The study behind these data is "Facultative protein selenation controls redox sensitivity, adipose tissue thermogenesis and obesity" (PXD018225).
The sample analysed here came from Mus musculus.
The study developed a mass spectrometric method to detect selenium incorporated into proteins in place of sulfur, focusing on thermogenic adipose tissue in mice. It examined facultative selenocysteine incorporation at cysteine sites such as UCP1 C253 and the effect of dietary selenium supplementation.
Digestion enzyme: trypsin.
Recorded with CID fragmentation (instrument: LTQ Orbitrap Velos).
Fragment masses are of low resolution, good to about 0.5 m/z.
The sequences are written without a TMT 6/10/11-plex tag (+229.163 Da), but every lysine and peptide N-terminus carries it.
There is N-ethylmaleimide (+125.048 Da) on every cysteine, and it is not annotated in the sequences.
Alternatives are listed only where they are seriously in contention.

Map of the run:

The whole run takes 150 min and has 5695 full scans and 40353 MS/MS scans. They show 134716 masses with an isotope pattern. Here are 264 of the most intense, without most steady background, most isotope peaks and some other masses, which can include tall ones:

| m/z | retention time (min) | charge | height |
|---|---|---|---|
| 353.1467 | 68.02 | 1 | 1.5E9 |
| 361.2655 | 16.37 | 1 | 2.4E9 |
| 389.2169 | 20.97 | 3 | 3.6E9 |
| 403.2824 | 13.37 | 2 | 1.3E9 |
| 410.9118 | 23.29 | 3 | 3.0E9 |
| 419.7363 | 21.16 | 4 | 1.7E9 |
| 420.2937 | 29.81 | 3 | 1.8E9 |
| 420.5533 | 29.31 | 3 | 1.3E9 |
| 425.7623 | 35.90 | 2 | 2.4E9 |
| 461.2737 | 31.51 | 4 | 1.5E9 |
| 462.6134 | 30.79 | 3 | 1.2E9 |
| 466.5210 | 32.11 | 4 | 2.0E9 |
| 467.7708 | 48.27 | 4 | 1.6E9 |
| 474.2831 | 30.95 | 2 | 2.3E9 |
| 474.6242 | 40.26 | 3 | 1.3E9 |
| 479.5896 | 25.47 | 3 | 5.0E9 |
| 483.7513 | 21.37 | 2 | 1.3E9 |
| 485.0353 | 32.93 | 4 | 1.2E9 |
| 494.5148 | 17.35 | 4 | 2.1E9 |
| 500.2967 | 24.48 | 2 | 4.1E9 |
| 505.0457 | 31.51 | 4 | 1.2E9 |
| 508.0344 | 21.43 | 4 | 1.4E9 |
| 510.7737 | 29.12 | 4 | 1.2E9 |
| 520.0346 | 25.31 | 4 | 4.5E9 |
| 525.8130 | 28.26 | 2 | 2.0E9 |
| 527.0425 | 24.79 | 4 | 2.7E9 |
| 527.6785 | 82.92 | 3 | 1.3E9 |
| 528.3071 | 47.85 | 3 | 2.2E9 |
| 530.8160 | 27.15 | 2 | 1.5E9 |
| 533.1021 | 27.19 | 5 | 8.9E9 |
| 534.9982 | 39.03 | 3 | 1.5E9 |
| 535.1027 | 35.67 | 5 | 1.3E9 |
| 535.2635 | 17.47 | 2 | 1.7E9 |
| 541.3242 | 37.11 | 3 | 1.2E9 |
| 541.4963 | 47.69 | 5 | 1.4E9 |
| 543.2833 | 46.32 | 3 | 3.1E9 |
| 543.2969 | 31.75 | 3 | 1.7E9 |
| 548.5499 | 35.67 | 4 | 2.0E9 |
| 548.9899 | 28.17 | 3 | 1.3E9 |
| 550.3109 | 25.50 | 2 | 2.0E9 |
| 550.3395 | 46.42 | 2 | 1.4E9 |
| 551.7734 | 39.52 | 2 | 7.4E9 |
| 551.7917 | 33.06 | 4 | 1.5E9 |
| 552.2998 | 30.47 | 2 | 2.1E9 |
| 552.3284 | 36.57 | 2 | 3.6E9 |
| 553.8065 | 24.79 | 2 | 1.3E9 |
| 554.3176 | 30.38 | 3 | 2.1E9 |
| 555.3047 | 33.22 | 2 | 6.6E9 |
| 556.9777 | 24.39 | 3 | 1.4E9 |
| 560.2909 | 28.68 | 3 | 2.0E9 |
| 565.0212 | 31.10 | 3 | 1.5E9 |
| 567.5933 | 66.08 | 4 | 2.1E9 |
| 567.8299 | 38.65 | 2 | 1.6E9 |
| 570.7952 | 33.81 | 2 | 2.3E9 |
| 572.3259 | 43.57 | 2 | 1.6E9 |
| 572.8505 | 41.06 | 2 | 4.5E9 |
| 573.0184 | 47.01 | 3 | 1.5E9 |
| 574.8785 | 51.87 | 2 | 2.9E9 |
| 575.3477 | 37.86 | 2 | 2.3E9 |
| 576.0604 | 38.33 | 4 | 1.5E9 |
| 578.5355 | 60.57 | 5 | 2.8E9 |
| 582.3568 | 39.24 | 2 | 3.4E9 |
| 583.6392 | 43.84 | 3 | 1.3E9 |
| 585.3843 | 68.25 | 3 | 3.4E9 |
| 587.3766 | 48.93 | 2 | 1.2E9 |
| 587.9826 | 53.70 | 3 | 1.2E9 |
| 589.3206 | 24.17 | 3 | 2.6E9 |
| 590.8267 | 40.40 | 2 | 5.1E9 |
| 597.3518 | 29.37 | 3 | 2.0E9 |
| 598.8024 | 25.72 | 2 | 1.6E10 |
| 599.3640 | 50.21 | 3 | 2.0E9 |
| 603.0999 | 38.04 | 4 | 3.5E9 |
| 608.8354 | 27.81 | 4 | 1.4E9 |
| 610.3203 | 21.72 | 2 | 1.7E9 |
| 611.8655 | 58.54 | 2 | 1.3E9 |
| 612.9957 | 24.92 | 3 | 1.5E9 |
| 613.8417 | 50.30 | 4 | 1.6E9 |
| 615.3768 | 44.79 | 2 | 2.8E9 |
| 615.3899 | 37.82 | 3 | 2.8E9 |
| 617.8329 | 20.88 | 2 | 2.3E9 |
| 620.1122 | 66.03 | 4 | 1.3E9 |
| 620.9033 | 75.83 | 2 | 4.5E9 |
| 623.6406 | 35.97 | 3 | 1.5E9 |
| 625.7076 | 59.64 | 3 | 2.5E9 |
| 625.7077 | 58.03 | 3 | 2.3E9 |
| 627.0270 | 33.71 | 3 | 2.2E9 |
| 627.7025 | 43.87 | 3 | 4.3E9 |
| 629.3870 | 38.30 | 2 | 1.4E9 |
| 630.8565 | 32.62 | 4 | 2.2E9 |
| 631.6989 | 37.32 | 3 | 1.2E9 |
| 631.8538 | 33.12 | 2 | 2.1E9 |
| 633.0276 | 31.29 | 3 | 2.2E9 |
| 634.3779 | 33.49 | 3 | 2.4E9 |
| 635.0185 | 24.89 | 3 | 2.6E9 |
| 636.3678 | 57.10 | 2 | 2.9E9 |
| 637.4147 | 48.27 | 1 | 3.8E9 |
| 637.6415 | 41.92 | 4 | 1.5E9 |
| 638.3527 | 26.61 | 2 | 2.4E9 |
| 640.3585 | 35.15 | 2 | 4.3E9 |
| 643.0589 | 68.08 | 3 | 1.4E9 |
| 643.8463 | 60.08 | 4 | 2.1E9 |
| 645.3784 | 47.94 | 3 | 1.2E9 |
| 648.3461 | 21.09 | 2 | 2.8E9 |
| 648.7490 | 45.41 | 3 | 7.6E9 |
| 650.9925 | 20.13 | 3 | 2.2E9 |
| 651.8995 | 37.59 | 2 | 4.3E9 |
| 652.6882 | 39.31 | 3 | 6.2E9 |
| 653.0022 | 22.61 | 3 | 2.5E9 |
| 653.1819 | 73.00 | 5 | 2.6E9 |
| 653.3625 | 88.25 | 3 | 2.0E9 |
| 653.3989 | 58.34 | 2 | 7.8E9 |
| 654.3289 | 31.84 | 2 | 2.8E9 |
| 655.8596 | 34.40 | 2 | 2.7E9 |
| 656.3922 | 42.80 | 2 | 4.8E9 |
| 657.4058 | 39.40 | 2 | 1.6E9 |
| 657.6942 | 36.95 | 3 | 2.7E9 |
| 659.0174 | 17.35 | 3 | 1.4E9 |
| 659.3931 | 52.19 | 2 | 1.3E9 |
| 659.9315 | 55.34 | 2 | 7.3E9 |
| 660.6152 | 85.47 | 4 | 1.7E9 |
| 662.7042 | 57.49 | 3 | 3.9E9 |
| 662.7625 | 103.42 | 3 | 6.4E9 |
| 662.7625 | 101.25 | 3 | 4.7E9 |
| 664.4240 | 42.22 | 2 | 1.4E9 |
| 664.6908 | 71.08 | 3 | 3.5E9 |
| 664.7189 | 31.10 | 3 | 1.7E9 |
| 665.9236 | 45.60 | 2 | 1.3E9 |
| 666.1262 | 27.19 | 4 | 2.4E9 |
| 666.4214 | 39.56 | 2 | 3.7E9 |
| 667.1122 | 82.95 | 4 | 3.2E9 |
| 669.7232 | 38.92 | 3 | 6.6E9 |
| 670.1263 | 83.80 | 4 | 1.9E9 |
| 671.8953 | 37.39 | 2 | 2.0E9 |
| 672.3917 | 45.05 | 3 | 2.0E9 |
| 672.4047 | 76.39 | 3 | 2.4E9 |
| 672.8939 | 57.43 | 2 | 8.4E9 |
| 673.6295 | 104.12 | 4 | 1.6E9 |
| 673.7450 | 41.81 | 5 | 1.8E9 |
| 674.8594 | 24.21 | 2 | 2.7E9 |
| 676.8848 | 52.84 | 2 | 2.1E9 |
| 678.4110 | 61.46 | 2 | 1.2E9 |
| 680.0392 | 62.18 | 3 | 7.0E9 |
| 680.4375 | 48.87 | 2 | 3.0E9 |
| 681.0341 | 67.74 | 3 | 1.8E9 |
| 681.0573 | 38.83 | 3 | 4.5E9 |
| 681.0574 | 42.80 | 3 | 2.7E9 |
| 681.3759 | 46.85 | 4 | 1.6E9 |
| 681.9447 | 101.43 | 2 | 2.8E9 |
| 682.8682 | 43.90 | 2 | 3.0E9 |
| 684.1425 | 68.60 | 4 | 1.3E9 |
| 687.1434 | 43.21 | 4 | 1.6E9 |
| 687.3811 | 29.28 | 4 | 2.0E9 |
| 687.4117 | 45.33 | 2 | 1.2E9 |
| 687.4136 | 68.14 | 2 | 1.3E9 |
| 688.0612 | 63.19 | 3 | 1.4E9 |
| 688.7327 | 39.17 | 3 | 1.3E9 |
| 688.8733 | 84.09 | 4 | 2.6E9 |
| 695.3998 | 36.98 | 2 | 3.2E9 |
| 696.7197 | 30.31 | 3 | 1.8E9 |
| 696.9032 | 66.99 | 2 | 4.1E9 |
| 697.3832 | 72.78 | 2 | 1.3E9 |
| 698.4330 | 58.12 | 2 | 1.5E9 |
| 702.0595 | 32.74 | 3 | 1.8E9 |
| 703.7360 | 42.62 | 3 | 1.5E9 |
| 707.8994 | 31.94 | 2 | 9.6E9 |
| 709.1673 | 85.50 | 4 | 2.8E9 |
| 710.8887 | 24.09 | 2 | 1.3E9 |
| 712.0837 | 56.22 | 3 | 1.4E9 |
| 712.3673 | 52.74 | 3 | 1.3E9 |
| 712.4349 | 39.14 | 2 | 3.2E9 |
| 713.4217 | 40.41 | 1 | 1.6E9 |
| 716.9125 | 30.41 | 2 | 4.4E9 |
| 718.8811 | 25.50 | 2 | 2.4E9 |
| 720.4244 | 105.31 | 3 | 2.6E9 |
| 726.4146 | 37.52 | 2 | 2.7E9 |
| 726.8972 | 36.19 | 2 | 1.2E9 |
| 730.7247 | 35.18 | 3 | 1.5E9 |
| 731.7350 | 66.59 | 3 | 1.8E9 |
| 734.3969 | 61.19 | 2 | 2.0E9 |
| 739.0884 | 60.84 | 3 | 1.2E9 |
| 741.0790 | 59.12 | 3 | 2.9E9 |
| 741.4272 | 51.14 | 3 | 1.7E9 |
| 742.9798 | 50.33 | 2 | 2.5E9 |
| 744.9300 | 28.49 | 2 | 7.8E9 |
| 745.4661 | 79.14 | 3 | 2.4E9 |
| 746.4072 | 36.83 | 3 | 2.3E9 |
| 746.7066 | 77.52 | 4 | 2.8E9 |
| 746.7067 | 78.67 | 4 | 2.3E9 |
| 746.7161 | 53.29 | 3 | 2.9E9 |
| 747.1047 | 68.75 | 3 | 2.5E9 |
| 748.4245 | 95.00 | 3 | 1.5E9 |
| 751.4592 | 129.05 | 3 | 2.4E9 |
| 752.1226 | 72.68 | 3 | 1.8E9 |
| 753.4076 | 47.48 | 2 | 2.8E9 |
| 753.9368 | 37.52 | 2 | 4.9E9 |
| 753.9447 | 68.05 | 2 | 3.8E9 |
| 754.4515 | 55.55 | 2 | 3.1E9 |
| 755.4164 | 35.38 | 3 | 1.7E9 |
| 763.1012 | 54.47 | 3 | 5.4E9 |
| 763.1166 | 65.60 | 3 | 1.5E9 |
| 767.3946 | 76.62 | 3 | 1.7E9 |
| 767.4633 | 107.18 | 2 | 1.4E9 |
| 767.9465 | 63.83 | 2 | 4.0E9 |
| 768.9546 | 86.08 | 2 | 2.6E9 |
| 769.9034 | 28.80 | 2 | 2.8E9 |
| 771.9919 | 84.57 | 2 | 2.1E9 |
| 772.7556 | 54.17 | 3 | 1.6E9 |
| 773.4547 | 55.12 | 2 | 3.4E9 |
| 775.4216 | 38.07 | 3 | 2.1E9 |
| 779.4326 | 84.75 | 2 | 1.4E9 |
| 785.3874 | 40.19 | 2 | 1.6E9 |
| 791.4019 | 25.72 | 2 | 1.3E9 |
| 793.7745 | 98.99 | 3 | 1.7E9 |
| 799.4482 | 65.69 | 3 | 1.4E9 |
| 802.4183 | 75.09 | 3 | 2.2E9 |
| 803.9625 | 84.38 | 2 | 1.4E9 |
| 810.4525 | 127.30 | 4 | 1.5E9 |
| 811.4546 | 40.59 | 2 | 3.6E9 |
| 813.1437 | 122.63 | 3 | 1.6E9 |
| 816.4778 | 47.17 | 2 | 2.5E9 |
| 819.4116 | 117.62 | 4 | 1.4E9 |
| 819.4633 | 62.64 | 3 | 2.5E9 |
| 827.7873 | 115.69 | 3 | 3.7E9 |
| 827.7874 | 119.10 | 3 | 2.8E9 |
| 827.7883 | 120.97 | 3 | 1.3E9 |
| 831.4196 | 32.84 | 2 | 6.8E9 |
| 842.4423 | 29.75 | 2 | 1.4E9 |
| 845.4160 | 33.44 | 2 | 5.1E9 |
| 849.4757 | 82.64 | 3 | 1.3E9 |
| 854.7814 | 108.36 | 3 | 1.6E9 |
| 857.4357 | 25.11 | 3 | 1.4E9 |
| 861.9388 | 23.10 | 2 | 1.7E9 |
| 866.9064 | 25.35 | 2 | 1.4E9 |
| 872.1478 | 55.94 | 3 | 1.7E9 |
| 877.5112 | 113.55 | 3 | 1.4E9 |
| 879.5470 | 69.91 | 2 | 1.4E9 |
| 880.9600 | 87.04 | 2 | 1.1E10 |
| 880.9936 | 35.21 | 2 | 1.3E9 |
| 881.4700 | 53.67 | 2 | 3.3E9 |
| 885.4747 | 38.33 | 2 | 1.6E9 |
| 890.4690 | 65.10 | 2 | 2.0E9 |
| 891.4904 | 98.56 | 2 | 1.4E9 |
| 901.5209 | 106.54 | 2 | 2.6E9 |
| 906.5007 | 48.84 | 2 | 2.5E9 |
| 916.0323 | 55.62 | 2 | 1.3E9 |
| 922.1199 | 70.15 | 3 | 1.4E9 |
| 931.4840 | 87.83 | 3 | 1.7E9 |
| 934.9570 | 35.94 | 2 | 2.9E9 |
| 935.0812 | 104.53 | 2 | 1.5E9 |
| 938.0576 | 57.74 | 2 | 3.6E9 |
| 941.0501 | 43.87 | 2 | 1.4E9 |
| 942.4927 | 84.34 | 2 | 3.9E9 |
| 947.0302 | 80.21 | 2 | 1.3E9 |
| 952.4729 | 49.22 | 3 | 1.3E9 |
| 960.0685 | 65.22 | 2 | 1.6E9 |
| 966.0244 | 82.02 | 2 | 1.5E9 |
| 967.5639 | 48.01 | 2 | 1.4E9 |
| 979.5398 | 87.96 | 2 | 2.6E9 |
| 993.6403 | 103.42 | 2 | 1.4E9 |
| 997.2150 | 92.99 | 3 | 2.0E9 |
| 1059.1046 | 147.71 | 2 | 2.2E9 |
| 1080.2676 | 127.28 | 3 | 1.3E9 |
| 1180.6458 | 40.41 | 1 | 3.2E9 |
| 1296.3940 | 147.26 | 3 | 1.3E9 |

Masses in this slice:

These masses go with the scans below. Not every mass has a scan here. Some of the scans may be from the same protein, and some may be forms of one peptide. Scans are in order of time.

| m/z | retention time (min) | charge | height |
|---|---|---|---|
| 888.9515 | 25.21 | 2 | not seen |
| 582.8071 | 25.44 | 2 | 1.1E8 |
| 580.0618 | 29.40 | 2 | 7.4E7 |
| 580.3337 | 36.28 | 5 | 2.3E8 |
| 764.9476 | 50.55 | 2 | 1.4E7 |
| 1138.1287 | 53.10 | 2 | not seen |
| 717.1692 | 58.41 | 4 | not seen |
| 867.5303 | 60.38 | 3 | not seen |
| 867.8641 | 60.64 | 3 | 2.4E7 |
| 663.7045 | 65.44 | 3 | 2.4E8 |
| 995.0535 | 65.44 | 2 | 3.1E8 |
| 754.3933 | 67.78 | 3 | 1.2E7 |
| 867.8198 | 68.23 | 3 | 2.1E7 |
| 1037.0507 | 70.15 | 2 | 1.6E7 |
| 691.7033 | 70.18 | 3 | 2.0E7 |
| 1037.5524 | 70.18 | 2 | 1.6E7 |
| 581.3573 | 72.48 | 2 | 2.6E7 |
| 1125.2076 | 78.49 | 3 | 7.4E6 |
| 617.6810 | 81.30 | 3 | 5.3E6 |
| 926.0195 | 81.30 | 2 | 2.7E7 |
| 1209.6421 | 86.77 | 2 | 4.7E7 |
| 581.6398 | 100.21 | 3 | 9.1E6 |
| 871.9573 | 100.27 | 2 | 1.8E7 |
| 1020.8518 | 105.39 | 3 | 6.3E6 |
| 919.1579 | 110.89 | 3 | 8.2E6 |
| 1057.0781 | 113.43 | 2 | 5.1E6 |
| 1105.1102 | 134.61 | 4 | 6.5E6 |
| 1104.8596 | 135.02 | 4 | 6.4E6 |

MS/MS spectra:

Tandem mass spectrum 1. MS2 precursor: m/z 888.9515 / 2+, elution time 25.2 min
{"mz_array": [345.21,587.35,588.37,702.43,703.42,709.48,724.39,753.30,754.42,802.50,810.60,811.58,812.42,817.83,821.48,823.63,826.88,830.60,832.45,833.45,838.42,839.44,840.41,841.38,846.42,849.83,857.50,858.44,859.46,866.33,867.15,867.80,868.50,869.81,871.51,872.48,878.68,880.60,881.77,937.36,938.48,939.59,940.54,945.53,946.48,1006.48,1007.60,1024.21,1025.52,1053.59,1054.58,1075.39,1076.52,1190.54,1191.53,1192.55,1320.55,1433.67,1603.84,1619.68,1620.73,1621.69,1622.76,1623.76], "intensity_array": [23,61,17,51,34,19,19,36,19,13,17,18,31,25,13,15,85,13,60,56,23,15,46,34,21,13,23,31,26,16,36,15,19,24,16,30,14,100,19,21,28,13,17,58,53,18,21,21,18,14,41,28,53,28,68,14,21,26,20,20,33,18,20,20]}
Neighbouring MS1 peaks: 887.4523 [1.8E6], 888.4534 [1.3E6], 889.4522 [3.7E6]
Assigned peaks:
- y6, 753.30
- y7, 840.41
- y9, 1053.59
- y10, 1190.54
- b1, 345.21
- b3, 587.35
- b4, 724.39
- b5, 838.42
- b6, 937.36
- b5-NH3, 821.48
- b7-H2O, 1006.48
- b7-NH3, 1007.60
- b3 13C, 588.37
- y6 13C, 754.42
- b5 13C, 839.44
Proposed sequence: DLEHNVSPGYNFR
ID confidence: 0.99
Protein: P2X purinoceptor 4 (P2rx4, Q9JJX6)

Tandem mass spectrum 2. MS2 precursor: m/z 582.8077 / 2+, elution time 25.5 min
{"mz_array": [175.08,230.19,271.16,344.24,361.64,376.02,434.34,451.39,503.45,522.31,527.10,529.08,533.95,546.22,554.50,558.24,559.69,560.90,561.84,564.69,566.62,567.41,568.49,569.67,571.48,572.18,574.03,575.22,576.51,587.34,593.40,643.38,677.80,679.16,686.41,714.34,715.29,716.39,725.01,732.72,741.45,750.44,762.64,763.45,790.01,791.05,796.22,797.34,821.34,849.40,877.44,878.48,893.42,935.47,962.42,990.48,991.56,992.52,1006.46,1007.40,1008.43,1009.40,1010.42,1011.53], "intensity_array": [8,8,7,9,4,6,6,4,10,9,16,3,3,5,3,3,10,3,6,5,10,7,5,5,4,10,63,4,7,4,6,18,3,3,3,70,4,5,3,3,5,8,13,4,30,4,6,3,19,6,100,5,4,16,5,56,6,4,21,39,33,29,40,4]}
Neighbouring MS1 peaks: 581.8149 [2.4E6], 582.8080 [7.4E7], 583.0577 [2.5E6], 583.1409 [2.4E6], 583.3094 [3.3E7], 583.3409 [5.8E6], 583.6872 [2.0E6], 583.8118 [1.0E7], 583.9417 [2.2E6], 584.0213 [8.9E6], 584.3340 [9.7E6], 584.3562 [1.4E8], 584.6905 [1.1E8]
Assigned peaks:
- y1, 175.08
- y3, 451.39
- y4, 522.31
- y5, 593.40
- y6, 821.34
- b1, 344.24
- b2, 572.18
- b3, 643.38
- b4, 714.34
- b5, 877.44
- b6, 990.48
- y2-NH3, 271.16
- y3-NH3, 434.34
- a5, 849.40
- parent-H2O^2, 574.03
- b4 13C, 715.29
- b5 13C, 878.48
- b6 13C, 991.56
Proposed sequence: NCAAYLR
ID confidence: 0.99
Protein: Myosin-9 (Myh9, Q8VDD5)

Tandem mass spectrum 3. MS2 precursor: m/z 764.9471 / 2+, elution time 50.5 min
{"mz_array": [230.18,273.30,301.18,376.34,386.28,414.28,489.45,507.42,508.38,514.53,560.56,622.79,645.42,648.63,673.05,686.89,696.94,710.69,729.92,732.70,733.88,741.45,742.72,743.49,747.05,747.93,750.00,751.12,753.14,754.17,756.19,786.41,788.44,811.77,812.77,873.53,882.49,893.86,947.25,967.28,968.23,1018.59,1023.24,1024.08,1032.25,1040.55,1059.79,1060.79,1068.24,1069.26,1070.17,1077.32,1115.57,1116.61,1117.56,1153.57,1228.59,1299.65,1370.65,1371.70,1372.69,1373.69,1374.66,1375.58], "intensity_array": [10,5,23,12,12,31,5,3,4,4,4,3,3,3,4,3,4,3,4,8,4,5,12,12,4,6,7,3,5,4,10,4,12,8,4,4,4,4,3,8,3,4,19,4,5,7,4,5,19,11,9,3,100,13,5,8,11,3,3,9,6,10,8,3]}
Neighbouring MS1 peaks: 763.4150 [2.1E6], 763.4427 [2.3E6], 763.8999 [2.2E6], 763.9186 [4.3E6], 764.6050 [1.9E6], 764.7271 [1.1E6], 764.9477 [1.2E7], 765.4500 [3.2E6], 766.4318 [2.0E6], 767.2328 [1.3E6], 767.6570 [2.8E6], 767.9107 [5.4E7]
Assigned peaks:
- y1, 376.34
- y2, 489.45
- y4, 788.44
- y6, 1018.59
- y7, 1115.57
- y8, 1228.59
- b1, 301.18
- b2, 414.28
- b5, 741.45
- b7, 1040.55
- b8, 1153.57
- a1, 273.30
- a2, 386.28
- parent-H2O^2, 756.19
- y7 13C, 1116.61
Proposed sequence: AIPTECAIK
ID confidence: 0.99
Protein: Serine/threonine-protein kinase RIO3 (Riok3, Q9DBU3)

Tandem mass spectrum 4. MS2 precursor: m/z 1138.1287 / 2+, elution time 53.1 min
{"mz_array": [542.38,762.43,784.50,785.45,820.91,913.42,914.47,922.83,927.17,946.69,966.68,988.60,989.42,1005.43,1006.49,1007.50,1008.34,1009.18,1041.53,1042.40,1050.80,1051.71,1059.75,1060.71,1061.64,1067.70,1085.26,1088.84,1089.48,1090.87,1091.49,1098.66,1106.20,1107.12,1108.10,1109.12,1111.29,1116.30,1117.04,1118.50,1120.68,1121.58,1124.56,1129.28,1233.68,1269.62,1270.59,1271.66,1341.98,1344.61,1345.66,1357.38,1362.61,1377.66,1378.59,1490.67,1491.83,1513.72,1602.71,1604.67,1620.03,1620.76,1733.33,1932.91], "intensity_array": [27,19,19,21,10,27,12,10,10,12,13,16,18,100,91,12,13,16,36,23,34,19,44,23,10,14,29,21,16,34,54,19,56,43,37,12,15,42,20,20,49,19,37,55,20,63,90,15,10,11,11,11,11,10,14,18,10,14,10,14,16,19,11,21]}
Assigned peaks:
- y4, 762.43
- y6, 1005.43
- y7, 1120.68
- y8, 1233.68
- y10, 1490.67
- y14^2, 966.68
- b3, 542.38
- b5, 784.50
- b6, 913.42
- b7, 1041.53
- b9, 1269.62
- b14^2, 1050.80
- y9-NH3, 1344.61
- y11-NH3, 1602.71
- b6 13C, 914.47
- b7 13C, 1042.40
- y7 13C, 1121.58
- y9-NH3 13C, 1345.66
- y10 13C, 1491.83
Proposed sequence: IAQLEEQLDNETKER isolated at M+1
ID confidence: 0.90
Alternatives: IAQLEEQ[Deamidated]LDNETKER, 0.05
The 1 Da shift has two readings: isotope or deamidation.
Protein: Myosin-9 (Myh9, Q8VDD5)

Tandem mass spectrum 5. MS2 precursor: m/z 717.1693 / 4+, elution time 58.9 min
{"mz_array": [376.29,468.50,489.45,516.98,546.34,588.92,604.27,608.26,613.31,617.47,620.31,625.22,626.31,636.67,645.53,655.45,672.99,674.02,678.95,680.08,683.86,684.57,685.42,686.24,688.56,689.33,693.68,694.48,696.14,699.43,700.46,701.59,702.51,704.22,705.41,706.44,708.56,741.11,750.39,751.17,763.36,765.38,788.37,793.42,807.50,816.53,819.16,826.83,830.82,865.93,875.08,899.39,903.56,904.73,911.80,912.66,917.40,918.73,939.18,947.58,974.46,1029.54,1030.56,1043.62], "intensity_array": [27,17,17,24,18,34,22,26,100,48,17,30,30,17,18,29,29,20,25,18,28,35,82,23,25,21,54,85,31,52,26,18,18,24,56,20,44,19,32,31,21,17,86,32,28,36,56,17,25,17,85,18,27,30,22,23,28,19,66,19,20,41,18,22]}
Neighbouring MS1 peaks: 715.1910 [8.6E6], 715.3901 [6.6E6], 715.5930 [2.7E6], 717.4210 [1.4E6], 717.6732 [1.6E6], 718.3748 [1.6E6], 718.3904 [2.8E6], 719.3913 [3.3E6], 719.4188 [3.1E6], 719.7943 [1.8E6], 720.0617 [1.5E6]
Assigned peaks:
- y1, 376.29
- y4, 704.22
- y7, 1029.54
- y9^2, 750.39
- y10^2, 819.16
- b4, 604.27
- b6, 816.53
- b8, 1043.62
- b10^2, 683.86
- b12^3, 613.31
- b5-H2O, 699.43
- b5-H2O 13C, 700.46
- y7 13C, 1030.56
Proposed sequence: STGELVVQWHLKPVEQEAK
ID confidence: 0.99
Protein: Large ribosomal subunit protein uL30m (Mrpl30, Q9D7N6)

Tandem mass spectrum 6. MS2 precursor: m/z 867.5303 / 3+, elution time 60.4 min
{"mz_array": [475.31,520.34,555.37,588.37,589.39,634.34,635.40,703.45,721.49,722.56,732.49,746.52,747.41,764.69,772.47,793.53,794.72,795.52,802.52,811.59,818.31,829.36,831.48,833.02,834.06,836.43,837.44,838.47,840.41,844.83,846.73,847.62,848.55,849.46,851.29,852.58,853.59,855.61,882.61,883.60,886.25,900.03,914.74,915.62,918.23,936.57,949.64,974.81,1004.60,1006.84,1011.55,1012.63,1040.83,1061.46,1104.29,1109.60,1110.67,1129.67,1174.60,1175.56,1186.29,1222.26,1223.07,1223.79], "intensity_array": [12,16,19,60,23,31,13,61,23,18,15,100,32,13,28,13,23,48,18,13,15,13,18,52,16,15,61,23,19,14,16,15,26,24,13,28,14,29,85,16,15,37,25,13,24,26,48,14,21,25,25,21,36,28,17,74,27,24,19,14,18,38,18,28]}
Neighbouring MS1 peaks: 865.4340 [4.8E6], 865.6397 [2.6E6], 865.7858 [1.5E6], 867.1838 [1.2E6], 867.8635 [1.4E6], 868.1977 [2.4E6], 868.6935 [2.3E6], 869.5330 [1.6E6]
Assigned peaks:
- y4, 703.45
- y5, 802.52
- y8, 1109.60
- y8^2, 555.37
- y11^2, 833.02
- y12^2, 882.61
- y14^2, 1004.60
- y15^2, 1061.46
- y16^2, 1129.67
- b5, 837.44
- b6, 936.57
- b9^2, 746.52
- b12^2, 900.03
- b13^2, 949.64
- b5 13C, 838.47
- y8 13C, 1110.67
Proposed sequence: LHIEDVPTKPPIVPTEK
ID confidence: 0.99
Protein: Oncostatin-M-specific receptor subunit beta (Osmr, O70458)

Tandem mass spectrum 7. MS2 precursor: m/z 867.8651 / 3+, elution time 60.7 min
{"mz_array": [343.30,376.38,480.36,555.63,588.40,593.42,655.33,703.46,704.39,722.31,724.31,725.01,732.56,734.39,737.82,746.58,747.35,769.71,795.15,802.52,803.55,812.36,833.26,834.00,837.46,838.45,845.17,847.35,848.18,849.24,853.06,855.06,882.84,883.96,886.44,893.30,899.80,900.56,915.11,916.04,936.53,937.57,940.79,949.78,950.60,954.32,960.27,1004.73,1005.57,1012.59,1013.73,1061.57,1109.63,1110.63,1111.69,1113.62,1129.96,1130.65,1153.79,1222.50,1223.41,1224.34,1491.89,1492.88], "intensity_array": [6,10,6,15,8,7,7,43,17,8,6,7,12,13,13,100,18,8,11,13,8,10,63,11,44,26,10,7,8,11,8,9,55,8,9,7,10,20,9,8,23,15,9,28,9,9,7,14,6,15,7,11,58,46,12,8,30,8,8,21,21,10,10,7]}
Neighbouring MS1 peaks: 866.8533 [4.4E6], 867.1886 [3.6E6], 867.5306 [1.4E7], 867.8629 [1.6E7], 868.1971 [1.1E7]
Assigned peaks:
- y1, 376.38
- y4, 703.46
- y5, 802.52
- y7, 1012.59
- y8, 1109.63
- y8^2, 555.63
- y9^2, 734.39
- y11^2, 833.26
- y12^2, 882.84
- y14^2, 1004.73
- y15^2, 1061.57
- y16^2, 1129.96
- b1, 343.30
- b2, 480.36
- b3, 593.42
- b4, 722.31
- b5, 837.46
- b6, 936.53
- b9, 1491.89
- b9^2, 746.58
- b10^2, 795.15
- b13^2, 949.78
- b16^2, 1113.62
- y3-H2O, 588.40
- y9-H2O^2, 725.01
- y5 13C, 803.55
- b5 13C, 838.45
- b6 13C, 937.57
- y7 13C, 1013.73
- y8 13C, 1110.63
- b9 13C, 1492.88
Proposed sequence: LHIEDVPTKPPIVPTEK isolated at M+1
ID confidence: 0.99
Protein: Oncostatin-M-specific receptor subunit beta (Osmr, O70458)

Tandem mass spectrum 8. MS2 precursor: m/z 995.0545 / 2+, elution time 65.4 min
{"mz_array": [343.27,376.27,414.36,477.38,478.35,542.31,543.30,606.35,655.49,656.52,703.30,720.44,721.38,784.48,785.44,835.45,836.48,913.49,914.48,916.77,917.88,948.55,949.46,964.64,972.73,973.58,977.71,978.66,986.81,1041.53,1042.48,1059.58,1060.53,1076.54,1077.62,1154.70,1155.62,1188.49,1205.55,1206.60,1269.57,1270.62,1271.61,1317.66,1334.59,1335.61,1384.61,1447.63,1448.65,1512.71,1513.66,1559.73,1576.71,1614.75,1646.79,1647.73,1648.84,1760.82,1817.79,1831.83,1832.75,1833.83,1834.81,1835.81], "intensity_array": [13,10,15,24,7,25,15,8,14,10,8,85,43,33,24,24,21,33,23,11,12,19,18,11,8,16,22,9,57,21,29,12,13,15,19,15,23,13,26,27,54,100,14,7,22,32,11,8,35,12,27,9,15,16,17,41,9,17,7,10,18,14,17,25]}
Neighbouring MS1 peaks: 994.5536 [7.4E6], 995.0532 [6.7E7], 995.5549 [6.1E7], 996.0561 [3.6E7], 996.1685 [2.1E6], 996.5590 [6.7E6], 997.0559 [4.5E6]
Assigned peaks:
- y1, 376.27
- y2, 477.38
- y3, 606.35
- y4, 720.44
- y5, 835.45
- y6, 948.55
- y7, 1076.54
- y8, 1205.55
- y9, 1334.59
- y10, 1447.63
- y12, 1646.79
- b1, 343.27
- b2, 414.36
- b3, 542.31
- b4, 655.49
- b5, 784.48
- b6, 913.49
- b7, 1041.53
- b8, 1154.70
- b9, 1269.57
- b11, 1512.71
- y4-NH3, 703.30
- y7-NH3, 1059.58
- y9-NH3, 1317.66
- y2 13C, 478.35
- y4 13C, 721.38
- b6 13C, 914.48
Proposed sequence: IAQLEEQLDNETK
ID confidence: 0.99
Protein: Myosin-9 (Myh9, Q8VDD5)

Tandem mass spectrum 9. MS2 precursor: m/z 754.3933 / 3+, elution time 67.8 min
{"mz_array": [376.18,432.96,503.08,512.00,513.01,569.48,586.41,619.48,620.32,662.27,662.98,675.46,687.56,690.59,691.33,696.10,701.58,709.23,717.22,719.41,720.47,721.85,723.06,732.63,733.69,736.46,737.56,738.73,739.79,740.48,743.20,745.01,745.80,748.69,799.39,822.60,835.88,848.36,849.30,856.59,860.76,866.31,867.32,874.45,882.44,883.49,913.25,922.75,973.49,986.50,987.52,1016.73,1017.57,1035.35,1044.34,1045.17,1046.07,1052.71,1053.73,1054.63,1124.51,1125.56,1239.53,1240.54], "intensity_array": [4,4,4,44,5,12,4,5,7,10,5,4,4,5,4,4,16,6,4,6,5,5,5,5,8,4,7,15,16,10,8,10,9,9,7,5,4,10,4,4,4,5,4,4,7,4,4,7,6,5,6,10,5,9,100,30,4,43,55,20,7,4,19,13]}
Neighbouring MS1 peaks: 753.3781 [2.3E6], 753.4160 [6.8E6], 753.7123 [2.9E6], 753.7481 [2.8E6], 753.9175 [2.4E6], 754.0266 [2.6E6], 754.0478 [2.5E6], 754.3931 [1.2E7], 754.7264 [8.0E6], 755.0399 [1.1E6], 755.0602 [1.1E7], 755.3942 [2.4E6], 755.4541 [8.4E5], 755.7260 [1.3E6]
Assigned peaks:
- y5^2, 512.00
- y6^2, 569.48
- y10^2, 822.60
- b5, 719.41
- b6, 882.44
- b8, 1124.51
- b9, 1239.53
- b9^2, 620.32
- b12^2, 986.50
- b13^2, 1044.34
- b13-H2O^2 or b13-NH3^2, 1035.35
- parent-H2O^3, 748.69
- b6 13C, 883.49
- b8 13C, 1125.56
- b9 13C, 1240.54
Proposed sequence: STLSTYLEDCKFDR
ID confidence: 0.99
Protein: COMM domain-containing protein 3 (Commd3, Q63829)

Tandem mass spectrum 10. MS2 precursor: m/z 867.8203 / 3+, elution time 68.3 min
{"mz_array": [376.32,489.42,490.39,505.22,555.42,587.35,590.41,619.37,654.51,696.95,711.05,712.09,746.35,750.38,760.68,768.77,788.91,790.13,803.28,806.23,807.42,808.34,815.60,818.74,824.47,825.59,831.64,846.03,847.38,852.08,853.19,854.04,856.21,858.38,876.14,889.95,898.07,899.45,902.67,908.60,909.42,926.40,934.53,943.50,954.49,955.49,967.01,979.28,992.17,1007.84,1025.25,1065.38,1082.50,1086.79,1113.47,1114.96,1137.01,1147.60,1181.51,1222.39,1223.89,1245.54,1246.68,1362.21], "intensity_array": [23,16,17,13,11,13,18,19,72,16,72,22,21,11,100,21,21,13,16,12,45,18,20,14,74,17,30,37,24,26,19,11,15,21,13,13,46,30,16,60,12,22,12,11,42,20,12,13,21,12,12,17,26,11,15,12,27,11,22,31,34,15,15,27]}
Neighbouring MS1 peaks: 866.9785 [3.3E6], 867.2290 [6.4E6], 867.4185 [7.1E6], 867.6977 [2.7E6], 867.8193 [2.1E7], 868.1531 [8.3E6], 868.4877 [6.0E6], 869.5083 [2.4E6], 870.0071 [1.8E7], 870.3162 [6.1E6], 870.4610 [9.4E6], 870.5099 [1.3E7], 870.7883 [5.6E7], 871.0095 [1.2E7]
Assigned peaks: none made
Proposed sequence: no reliable match

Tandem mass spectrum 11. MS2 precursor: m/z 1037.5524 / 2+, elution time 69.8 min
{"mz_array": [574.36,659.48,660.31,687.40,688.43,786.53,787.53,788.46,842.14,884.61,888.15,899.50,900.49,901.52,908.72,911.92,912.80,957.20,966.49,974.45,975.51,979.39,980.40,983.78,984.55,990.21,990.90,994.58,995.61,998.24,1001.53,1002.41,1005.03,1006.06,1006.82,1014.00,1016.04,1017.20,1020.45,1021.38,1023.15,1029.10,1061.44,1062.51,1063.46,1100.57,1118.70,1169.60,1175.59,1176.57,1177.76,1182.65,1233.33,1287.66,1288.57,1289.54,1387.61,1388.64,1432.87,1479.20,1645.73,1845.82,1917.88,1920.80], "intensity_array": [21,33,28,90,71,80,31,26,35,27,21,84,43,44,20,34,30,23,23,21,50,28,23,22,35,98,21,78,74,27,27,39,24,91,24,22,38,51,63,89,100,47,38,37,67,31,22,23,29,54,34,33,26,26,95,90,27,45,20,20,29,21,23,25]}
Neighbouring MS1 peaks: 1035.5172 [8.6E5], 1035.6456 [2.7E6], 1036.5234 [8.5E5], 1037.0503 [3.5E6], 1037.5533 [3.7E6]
Assigned peaks:
- y6, 659.48
- y8, 974.45
- y9, 1061.44
- y11, 1287.66
- b4, 574.36
- b5, 687.40
- b6, 786.53
- b7, 899.50
- b8-H2O, 994.58
- b6 13C, 787.53
- b7 13C, 900.49
Proposed sequence: EASGLVLLSSCPQTASR isolated at M+1
ID confidence: 0.80
Alternatives: EASGLVLLSSCPQ[Deamidated]TASR, 0.10
The 1 Da shift has two readings: isotope or deamidation.
Protein: Mitochondrial mRNA pseudouridine synthase Rpusd3 (Rpusd3, Q14AI6)

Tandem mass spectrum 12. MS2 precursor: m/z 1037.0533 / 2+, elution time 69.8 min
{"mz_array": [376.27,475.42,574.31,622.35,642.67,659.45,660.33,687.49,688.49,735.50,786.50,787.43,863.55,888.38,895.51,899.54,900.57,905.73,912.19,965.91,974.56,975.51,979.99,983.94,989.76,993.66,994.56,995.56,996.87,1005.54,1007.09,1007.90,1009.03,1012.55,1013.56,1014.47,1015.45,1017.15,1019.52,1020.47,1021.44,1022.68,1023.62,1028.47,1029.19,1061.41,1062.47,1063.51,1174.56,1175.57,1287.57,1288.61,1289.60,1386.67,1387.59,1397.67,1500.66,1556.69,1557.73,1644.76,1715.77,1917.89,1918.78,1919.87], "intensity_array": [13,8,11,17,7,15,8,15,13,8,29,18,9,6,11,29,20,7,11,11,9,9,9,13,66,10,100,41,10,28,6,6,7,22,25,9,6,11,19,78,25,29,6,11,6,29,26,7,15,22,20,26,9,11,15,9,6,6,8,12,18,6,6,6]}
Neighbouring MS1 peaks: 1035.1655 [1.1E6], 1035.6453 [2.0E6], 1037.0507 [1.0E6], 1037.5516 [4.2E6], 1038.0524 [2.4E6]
Assigned peaks:
- y8, 974.56
- y9, 1061.41
- y10, 1174.56
- y11, 1287.57
- y12, 1386.67
- y14, 1556.69
- b4, 574.31
- b5, 687.49
- b6, 786.50
- b7, 899.54
- b8, 1012.55
- b8-H2O, 994.56
- y6 or a5, 659.45
- b6 13C, 787.43
- b7 13C, 900.57
- b8-H2O 13C, 995.56
Proposed sequence: EASGLVLLSSCPQTASR
ID confidence: 0.99
Protein: Mitochondrial mRNA pseudouridine synthase Rpusd3 (Rpusd3, Q14AI6)

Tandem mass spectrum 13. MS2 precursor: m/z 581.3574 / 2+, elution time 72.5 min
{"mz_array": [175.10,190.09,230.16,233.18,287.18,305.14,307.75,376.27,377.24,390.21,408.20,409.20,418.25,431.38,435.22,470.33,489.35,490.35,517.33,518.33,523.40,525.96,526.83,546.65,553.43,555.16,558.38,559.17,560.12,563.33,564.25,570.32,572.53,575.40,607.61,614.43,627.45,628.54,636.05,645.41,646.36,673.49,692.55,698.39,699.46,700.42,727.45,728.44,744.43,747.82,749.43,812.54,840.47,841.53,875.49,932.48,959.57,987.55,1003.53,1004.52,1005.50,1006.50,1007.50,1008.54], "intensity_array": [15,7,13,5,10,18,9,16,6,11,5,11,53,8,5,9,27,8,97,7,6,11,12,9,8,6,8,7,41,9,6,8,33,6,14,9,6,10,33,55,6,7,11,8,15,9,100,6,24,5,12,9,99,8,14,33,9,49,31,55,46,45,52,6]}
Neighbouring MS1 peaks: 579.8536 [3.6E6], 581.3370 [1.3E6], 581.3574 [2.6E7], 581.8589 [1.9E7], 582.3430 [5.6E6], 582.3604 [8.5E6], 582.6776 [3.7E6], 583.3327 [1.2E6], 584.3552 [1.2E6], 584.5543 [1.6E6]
Assigned peaks:
- y1, 175.10
- y3, 435.22
- y5, 645.41
- y6, 744.43
- y7, 875.49
- b1, 287.18
- b2, 418.25
- b3, 517.33
- b4, 614.43
- b5, 727.45
- b6, 840.47
- b7, 987.55
- y2-NH3, 305.14
- y5-H2O, 627.45
- a2, 390.21
- a3, 489.35
- a5, 699.46
- a6, 812.54
- a7, 959.57
- parent-H2O^2, 572.53
- b3 13C, 518.33
- y5 13C, 646.36
- b5 13C, 728.44
- b6 13C, 841.53
Proposed sequence: GMVPILFR
ID confidence: 0.99
Protein: Mitochondrial nicotinamide adenine dinucleotide transporter SLC25A51 (Slc25a51, Q5HZI9)

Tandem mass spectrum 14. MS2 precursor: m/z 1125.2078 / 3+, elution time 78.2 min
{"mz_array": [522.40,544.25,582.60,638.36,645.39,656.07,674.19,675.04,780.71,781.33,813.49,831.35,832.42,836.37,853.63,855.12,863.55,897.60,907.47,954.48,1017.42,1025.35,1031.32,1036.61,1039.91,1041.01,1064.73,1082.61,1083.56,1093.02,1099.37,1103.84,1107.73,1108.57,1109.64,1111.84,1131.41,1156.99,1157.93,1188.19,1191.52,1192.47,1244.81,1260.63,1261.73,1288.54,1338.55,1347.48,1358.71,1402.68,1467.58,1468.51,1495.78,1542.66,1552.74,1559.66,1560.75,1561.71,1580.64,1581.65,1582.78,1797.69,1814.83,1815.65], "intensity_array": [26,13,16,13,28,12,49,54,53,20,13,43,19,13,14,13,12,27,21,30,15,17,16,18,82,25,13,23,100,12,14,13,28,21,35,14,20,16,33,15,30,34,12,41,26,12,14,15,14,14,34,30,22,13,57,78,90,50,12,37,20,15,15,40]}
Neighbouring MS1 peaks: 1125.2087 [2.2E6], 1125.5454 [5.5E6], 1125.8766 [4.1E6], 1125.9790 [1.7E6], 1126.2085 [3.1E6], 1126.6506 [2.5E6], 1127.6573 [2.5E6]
Assigned peaks:
- y4, 522.40
- y7, 836.37
- y8, 907.47
- y11^2, 582.60
- y12, 1260.63
- y13, 1347.48
- y15, 1559.66
- y15^2, 780.71
- y17^2, 897.60
- y21^2, 1156.99
- b4, 544.25
- b5, 645.39
- b6, 831.35
- b10, 1191.52
- b11, 1338.55
- b12, 1467.58
- b13, 1580.64
- b15, 1814.83
- y9-H2O, 1017.42
- b6-H2O or y23-H2O^3, 813.49
- b28-H2O^2 or y15-NH3, 1542.66
- b6 13C, 832.42
- y12 13C, 1261.73
- b12 13C, 1468.51
- y15 13C, 1560.75
Proposed sequence: GGEATWSGSEFEISFPDSPGAQAQADHLPR
ID confidence: 0.99
Protein: Golgi reassembly-stacking protein 1 (Gorasp1, Q91X51)

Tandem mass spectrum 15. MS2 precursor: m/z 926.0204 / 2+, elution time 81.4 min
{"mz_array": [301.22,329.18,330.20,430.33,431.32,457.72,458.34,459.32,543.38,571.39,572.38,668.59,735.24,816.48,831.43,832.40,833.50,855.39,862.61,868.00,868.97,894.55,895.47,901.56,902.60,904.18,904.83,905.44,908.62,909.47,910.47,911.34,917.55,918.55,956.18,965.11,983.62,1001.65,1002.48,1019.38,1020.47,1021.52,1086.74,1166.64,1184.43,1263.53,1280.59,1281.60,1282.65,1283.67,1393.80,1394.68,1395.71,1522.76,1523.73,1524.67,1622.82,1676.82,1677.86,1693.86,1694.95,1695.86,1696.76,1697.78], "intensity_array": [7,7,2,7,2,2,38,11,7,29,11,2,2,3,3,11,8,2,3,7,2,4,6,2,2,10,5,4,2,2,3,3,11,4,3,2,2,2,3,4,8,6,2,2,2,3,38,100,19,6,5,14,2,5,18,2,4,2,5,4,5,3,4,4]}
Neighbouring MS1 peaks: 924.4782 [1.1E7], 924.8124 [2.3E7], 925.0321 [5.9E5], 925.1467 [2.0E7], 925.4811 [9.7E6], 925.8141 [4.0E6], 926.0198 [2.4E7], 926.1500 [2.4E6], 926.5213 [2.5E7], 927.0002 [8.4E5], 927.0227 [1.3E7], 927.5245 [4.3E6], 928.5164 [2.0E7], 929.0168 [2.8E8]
Assigned peaks:
- y7, 832.40
- y9, 1020.47
- y11, 1280.59
- y12, 1393.80
- y13, 1522.76
- b1, 329.18
- b2, 458.34
- b3, 571.39
- b5, 831.43
- b7, 1019.38
- b13, 1676.82
- y11-NH3, 1263.53
- b7-H2O, 1001.65
- a1, 301.22
- a2, 430.33
- a3, 543.38
- b2 13C, 459.32
- b3 13C, 572.38
- y9 13C, 1021.52
Proposed sequence: VEIPYSTPNSFVLR
ID confidence: 0.99
Protein: Oncostatin-M-specific receptor subunit beta (Osmr, O70458)

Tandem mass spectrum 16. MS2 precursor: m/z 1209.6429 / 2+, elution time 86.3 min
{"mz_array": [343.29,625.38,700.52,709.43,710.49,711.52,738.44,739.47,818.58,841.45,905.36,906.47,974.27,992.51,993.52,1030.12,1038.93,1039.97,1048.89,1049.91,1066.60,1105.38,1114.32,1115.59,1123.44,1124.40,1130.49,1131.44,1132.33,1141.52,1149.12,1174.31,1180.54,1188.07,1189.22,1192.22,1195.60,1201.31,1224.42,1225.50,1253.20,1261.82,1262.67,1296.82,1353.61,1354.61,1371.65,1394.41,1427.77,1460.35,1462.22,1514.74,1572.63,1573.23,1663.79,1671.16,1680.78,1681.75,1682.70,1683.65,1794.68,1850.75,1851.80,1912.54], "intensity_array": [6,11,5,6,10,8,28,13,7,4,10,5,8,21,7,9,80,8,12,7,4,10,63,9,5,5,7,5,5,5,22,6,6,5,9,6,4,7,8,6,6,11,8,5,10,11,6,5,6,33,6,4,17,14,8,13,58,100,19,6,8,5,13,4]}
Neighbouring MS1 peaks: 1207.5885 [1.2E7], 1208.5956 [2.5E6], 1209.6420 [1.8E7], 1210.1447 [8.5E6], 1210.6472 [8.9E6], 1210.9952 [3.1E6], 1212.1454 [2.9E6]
Assigned peaks:
- y5, 905.36
- y6, 992.51
- y7, 1123.44
- y9, 1353.61
- y12, 1680.78
- y14, 1850.75
- y16^2, 1038.93
- b1, 343.29
- b4, 625.38
- b5, 738.44
- y12-NH3, 1663.79
- a5, 710.49
- b5 13C, 739.47
- y5 13C, 906.47
- y6 13C, 993.52
Proposed sequence: LPQGLPTEETMSSTCLK
ID confidence: 0.99
Protein: Large ribosomal subunit protein uL30m (Mrpl30, Q9D7N6)

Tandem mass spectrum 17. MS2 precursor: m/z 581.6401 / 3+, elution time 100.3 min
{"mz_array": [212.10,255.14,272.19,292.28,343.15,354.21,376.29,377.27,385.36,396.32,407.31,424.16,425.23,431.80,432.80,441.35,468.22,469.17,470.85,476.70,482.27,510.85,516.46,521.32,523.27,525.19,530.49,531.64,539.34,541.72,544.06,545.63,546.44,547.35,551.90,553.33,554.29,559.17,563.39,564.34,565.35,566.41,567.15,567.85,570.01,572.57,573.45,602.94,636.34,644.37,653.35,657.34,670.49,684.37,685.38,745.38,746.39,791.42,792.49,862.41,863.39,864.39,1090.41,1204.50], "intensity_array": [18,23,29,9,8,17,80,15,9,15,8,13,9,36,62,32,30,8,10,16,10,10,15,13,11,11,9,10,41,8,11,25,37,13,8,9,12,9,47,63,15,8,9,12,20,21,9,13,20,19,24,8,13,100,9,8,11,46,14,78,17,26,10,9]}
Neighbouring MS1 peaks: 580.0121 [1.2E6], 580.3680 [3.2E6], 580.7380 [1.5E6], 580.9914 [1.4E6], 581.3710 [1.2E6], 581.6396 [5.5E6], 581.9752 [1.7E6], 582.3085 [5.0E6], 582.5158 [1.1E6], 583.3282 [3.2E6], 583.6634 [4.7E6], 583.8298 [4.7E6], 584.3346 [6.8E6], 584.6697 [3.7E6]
Assigned peaks:
- y1, 376.29
- y2, 539.34
- y3, 653.35
- y4^2, 441.35
- y5^2, 476.70
- b3, 644.37
- b4, 791.42
- b4^2, 396.32
- b5, 862.41
- b5^2, 431.80
- b7, 1204.50
- b7^2, 602.94
- b8^2, 684.37
- y2-H2O, 521.32
- y3-NH3, 636.34
- y4-NH3, 864.39
- y1 13C, 377.27
- b4 13C, 792.49
- b5 13C, 863.39
Proposed sequence: WDLFACNYK
ID confidence: 0.99
Protein: Cohesin subunit SA-2 (Stag2, O35638)

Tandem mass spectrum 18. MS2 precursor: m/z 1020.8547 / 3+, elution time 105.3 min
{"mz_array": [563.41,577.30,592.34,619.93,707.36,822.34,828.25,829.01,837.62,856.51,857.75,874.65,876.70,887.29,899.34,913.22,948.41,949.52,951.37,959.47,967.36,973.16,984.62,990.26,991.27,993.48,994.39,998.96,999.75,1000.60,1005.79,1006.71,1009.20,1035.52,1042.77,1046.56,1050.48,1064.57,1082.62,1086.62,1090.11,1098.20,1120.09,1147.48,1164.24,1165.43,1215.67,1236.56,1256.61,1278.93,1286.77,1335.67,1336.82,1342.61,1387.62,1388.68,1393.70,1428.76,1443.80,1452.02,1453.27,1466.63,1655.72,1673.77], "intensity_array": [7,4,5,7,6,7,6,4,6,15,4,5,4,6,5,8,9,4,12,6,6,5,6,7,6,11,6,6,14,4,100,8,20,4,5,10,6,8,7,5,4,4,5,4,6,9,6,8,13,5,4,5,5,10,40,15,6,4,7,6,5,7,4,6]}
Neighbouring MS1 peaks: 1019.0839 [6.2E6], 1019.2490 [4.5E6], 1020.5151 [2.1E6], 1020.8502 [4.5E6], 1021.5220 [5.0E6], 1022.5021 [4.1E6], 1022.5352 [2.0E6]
Assigned peaks:
- y5, 592.34
- y6, 707.36
- y7, 822.34
- y8, 951.37
- y9, 1064.57
- y10, 1165.43
- y11, 1236.56
- y15, 1673.77
- y15^2, 837.62
- y17^2, 959.47
- b9, 1256.61
- b10, 1387.62
- b13^2, 856.51
- b14^2, 913.22
- b15^2, 948.41
- b16^2, 998.96
- b18^2, 1120.09
- b22^2, 1342.61
- b24^2, 1443.80
- y10-H2O, 1147.48
- b17-H2O^2, 1046.56
- b10 13C, 1388.68
Proposed sequence: QVQEAQETLMPQVLATLEDDSQTTR
ID confidence: 0.99
Protein: Dynein axonemal assembly factor 5 (Dnaaf5, B9EJR8)

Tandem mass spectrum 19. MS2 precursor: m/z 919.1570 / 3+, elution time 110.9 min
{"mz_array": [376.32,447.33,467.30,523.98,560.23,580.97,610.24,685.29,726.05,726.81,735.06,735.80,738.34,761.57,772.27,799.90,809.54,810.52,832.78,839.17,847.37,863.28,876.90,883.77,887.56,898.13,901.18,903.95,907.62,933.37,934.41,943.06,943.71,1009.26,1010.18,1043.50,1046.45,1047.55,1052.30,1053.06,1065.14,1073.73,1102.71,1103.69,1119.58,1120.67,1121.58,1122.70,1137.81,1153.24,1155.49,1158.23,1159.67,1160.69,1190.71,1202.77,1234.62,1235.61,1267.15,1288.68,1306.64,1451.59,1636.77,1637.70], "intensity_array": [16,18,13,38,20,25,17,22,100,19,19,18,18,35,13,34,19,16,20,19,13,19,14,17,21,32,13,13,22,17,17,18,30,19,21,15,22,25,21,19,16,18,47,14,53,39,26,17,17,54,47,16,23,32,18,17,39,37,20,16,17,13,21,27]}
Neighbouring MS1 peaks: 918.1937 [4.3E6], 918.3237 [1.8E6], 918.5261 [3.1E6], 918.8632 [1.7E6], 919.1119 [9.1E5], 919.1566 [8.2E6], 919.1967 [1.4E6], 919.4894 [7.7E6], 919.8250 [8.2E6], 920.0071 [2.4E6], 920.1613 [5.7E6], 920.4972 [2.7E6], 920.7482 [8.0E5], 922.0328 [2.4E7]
Assigned peaks:
- y1, 376.32
- y2, 447.33
- y3, 610.24
- y4, 738.34
- y5, 809.54
- y8, 1119.58
- y8^2, 560.23
- y9, 1234.62
- y11^2, 735.06
- b6, 933.37
- b6^2, 467.30
- b7, 1046.45
- b7^2, 523.98
- b8, 1159.67
- b10^2, 726.05
- b11^2, 761.57
- b12, 1636.77
- b17^2, 1073.73
- b18^2, 1155.49
- b19^2, 1190.71
- y10-NH3, 1288.68
- y8 13C, 1120.67
- y9 13C, 1235.61
Proposed sequence: NN[Deamidated]QFQALLQYADPVNAQYAK
ID confidence: 0.35
Alternatives: NNQFQ[Deamidated]ALLQYADPVNAQYAK, 0.20; NNQ[Deamidated]FQALLQYADPVNAQYAK, 0.20; N[Deamidated]NQFQALLQYADPVNAQYAK, 0.20
Positional isomers that this scan does not fully resolve.
Protein: Polypyrimidine tract-binding protein 3 (Ptbp3, Q8BHD7)

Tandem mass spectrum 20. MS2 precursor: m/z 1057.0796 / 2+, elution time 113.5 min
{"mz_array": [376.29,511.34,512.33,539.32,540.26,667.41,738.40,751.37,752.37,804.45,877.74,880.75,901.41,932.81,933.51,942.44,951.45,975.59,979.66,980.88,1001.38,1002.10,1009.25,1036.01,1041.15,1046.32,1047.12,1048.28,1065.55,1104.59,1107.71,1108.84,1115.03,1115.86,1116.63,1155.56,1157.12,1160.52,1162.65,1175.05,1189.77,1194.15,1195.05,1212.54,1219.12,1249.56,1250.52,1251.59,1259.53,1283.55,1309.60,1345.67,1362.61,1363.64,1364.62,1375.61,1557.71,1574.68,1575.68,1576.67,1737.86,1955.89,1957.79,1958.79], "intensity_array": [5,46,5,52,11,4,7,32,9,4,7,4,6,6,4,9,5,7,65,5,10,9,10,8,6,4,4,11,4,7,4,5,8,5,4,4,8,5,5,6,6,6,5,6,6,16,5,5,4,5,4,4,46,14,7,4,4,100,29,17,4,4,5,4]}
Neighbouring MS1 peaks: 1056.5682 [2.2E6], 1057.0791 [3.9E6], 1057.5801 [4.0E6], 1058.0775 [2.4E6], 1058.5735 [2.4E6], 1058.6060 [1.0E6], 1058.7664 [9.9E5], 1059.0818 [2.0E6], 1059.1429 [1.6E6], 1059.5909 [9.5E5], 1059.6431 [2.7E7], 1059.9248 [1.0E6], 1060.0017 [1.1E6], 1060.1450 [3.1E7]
Assigned peaks:
- y1, 376.29
- y3, 667.41
- y4, 738.40
- y5, 901.41
- y7, 1162.65
- y8, 1249.56
- y9, 1362.61
- y11, 1574.68
- b5, 751.37
- b7, 951.45
- b8, 1065.55
- b9, 1212.54
- b10, 1375.61
- b13, 1737.86
- y9-NH3, 1345.67
- b7-H2O, 933.51
- a3, 511.34
- y2 or b3, 539.32
- b5 13C, 752.37
- y8 13C, 1250.52
- y9 13C, 1363.64
- y11 13C, 1575.68
Proposed sequence: D[Dehydrated]LVPDLSNFYAQYK
ID confidence: 0.55
Alternatives: DLVPD[Dehydrated]LSNFYAQYK, 0.30
Positional isomers that this scan does not fully resolve.
Protein: Succinate dehydrogenase [ubiquinone] iron-sulfur subunit, mitochondrial (Sdhb, Q9CQA3)

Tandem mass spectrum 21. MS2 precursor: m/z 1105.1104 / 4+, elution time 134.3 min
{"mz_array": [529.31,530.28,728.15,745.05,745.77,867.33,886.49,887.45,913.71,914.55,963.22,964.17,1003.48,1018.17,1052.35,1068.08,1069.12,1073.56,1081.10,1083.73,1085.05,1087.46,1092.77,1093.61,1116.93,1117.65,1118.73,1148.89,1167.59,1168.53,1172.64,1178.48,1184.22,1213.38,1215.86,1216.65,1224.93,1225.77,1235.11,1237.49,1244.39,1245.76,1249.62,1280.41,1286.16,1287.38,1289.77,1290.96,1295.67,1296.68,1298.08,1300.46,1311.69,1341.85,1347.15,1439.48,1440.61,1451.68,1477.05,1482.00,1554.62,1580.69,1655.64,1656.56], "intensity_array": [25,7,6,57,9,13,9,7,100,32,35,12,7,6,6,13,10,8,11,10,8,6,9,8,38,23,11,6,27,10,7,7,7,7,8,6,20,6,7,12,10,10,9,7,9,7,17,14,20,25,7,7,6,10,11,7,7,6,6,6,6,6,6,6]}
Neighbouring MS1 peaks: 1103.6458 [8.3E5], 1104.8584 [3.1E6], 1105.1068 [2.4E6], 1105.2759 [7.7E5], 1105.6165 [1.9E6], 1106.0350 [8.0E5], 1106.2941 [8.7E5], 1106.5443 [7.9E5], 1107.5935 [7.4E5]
Assigned peaks:
- y16^2, 913.71
- y17^2, 963.22
- y19^2, 1068.08
- y20^2, 1116.93
- y20^3, 745.05
- y24^2, 1347.15
- y36^3, 1296.68
- b3, 529.31
- b6, 886.49
- b9, 1167.59
- b19^2, 1092.77
- b23^2, 1295.67
- b26^2, 1482.00
- y22-H2O^2, 1215.86
- b19-H2O^2 or y30^3, 1083.73
- y22^2 or b10, 1224.93
- b3 13C, 530.28
- b9 13C, 1168.53
Proposed sequence: VSIPPYPIAGGVDDLDEDTPPIVPQFPGTVAKPAGSLAR isolated at M+2
ID confidence: 0.60
Protein: Stromal interaction molecule 2 (Stim2, P83093), if the peptide is right

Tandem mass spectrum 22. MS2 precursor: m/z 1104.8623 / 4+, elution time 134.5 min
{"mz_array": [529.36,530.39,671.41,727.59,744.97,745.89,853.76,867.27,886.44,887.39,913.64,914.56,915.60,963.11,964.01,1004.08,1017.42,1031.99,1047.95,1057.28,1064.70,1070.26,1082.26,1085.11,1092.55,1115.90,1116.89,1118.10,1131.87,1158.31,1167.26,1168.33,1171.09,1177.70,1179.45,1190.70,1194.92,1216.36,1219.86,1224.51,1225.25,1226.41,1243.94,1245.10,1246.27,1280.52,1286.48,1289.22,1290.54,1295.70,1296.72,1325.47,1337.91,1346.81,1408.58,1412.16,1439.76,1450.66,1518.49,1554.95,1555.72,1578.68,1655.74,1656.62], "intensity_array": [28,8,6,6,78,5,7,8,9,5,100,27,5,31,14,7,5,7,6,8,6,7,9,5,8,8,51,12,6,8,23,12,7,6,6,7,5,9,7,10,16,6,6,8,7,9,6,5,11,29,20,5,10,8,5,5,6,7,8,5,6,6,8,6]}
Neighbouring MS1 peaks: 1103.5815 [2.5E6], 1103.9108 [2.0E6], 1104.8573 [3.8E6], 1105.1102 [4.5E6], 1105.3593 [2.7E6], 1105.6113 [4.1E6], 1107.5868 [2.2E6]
Assigned peaks:
- y7, 671.41
- y16^2, 913.64
- y17^2, 963.11
- y20^2, 1116.89
- y20^3, 744.97
- y21^2, 1167.26
- y23^2, 1289.22
- y24^2, 1346.81
- y27^2, 1518.49
- b3, 529.36
- b6, 886.44
- b19^2, 1092.55
- b23^2, 1295.70
- b10 or y22^2, 1224.51
- y23-H2O^2 or y23-NH3^2, 1280.52
- y24-H2O^2 or y24-NH3^2, 1337.91
- b3 13C, 530.39
- b6 13C, 887.39
Proposed sequence: VSIPPYPIAGGVDDLDEDTPPIVPQFPGTVAKPAGSLAR isolated at M+1
ID confidence: 0.90
Protein: Stromal interaction molecule 2 (Stim2, P83093)

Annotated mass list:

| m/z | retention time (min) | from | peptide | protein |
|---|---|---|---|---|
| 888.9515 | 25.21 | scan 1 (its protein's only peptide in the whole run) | DLEHNVSPGYNFR | P2rx4 (rests on one peptide) |
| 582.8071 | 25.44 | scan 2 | NCAAYLR | Myh9 |
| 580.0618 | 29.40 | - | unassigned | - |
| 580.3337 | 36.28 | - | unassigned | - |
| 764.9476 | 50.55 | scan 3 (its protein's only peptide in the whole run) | AIPTECAIK | Riok3 (rests on one peptide) |
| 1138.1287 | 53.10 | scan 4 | IAQLEEQLDNETKER isolated at M+1 | Myh9 |
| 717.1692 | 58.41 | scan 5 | STGELVVQWHLKPVEQEAK | Mrpl30 |
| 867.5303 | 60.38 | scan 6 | LHIEDVPTKPPIVPTEK | Osmr |
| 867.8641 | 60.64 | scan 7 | LHIEDVPTKPPIVPTEK isolated at M+1 | Osmr |
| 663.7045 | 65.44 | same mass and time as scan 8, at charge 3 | IAQLEEQLDNETK | Myh9 |
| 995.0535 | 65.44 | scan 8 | IAQLEEQLDNETK | Myh9 |
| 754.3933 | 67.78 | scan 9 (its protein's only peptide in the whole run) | STLSTYLEDCKFDR | Commd3 (rests on one peptide) |
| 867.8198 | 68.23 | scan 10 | unassigned | - |
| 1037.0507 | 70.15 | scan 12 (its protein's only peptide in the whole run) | EASGLVLLSSCPQTASR | Rpusd3 (rests on one peptide) |
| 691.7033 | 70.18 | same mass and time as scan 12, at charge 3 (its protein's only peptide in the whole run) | EASGLVLLSSCPQTASR | Rpusd3 (rests on one peptide) |
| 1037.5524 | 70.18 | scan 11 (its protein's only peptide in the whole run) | EASGLVLLSSCPQTASR isolated at M+1 (uncertain) | Rpusd3 (rests on one peptide) |
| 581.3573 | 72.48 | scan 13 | GMVPILFR | Slc25a51 |
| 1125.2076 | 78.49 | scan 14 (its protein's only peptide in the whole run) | GGEATWSGSEFEISFPDSPGAQAQADHLPR | Gorasp1 (rests on one peptide) |
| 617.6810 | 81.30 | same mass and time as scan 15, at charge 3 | VEIPYSTPNSFVLR | Osmr |
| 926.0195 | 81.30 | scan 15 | VEIPYSTPNSFVLR | Osmr |
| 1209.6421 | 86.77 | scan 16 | LPQGLPTEETMSSTCLK | Mrpl30 |
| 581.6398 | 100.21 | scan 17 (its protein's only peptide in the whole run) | WDLFACNYK | Stag2 (rests on one peptide) |
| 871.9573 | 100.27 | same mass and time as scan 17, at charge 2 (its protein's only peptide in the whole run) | WDLFACNYK | Stag2 (rests on one peptide) |
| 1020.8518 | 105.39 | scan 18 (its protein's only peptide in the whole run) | QVQEAQETLMPQVLATLEDDSQTTR | Dnaaf5 (rests on one peptide) |
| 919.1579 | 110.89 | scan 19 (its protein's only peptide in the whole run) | NN[Deamidated]QFQALLQYADPVNAQYAK (site uncertain) | Ptbp3 (rests on one peptide) |
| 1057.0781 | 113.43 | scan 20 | D[Dehydrated]LVPDLSNFYAQYK (site uncertain) | Sdhb |
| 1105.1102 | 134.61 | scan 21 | VSIPPYPIAGGVDDLDEDTPPIVPQFPGTVAKPAGSLAR isolated at M+2 (uncertain) | Stim2, if the peptide is right |
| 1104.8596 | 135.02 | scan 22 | VSIPPYPIAGGVDDLDEDTPPIVPQFPGTVAKPAGSLAR isolated at M+1 | Stim2 |

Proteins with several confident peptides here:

- Scans 2, 4 and 8: 3 peptides of Myosin-9 (Myh9, Q8VDD5). These scans cover residues 815-821 and 1816-1830 of its 1960 residues.
- Scans 5 and 16: 2 peptides of Large ribosomal subunit protein uL30m (Mrpl30, Q9D7N6). These scans cover residues 124-159 of its 160 residues.
- Scans 6, 7 and 15: 2 peptides of Oncostatin-M-specific receptor subunit beta (Osmr, O70458). These scans cover residues 628-641 and 822-838 of its 971 residues.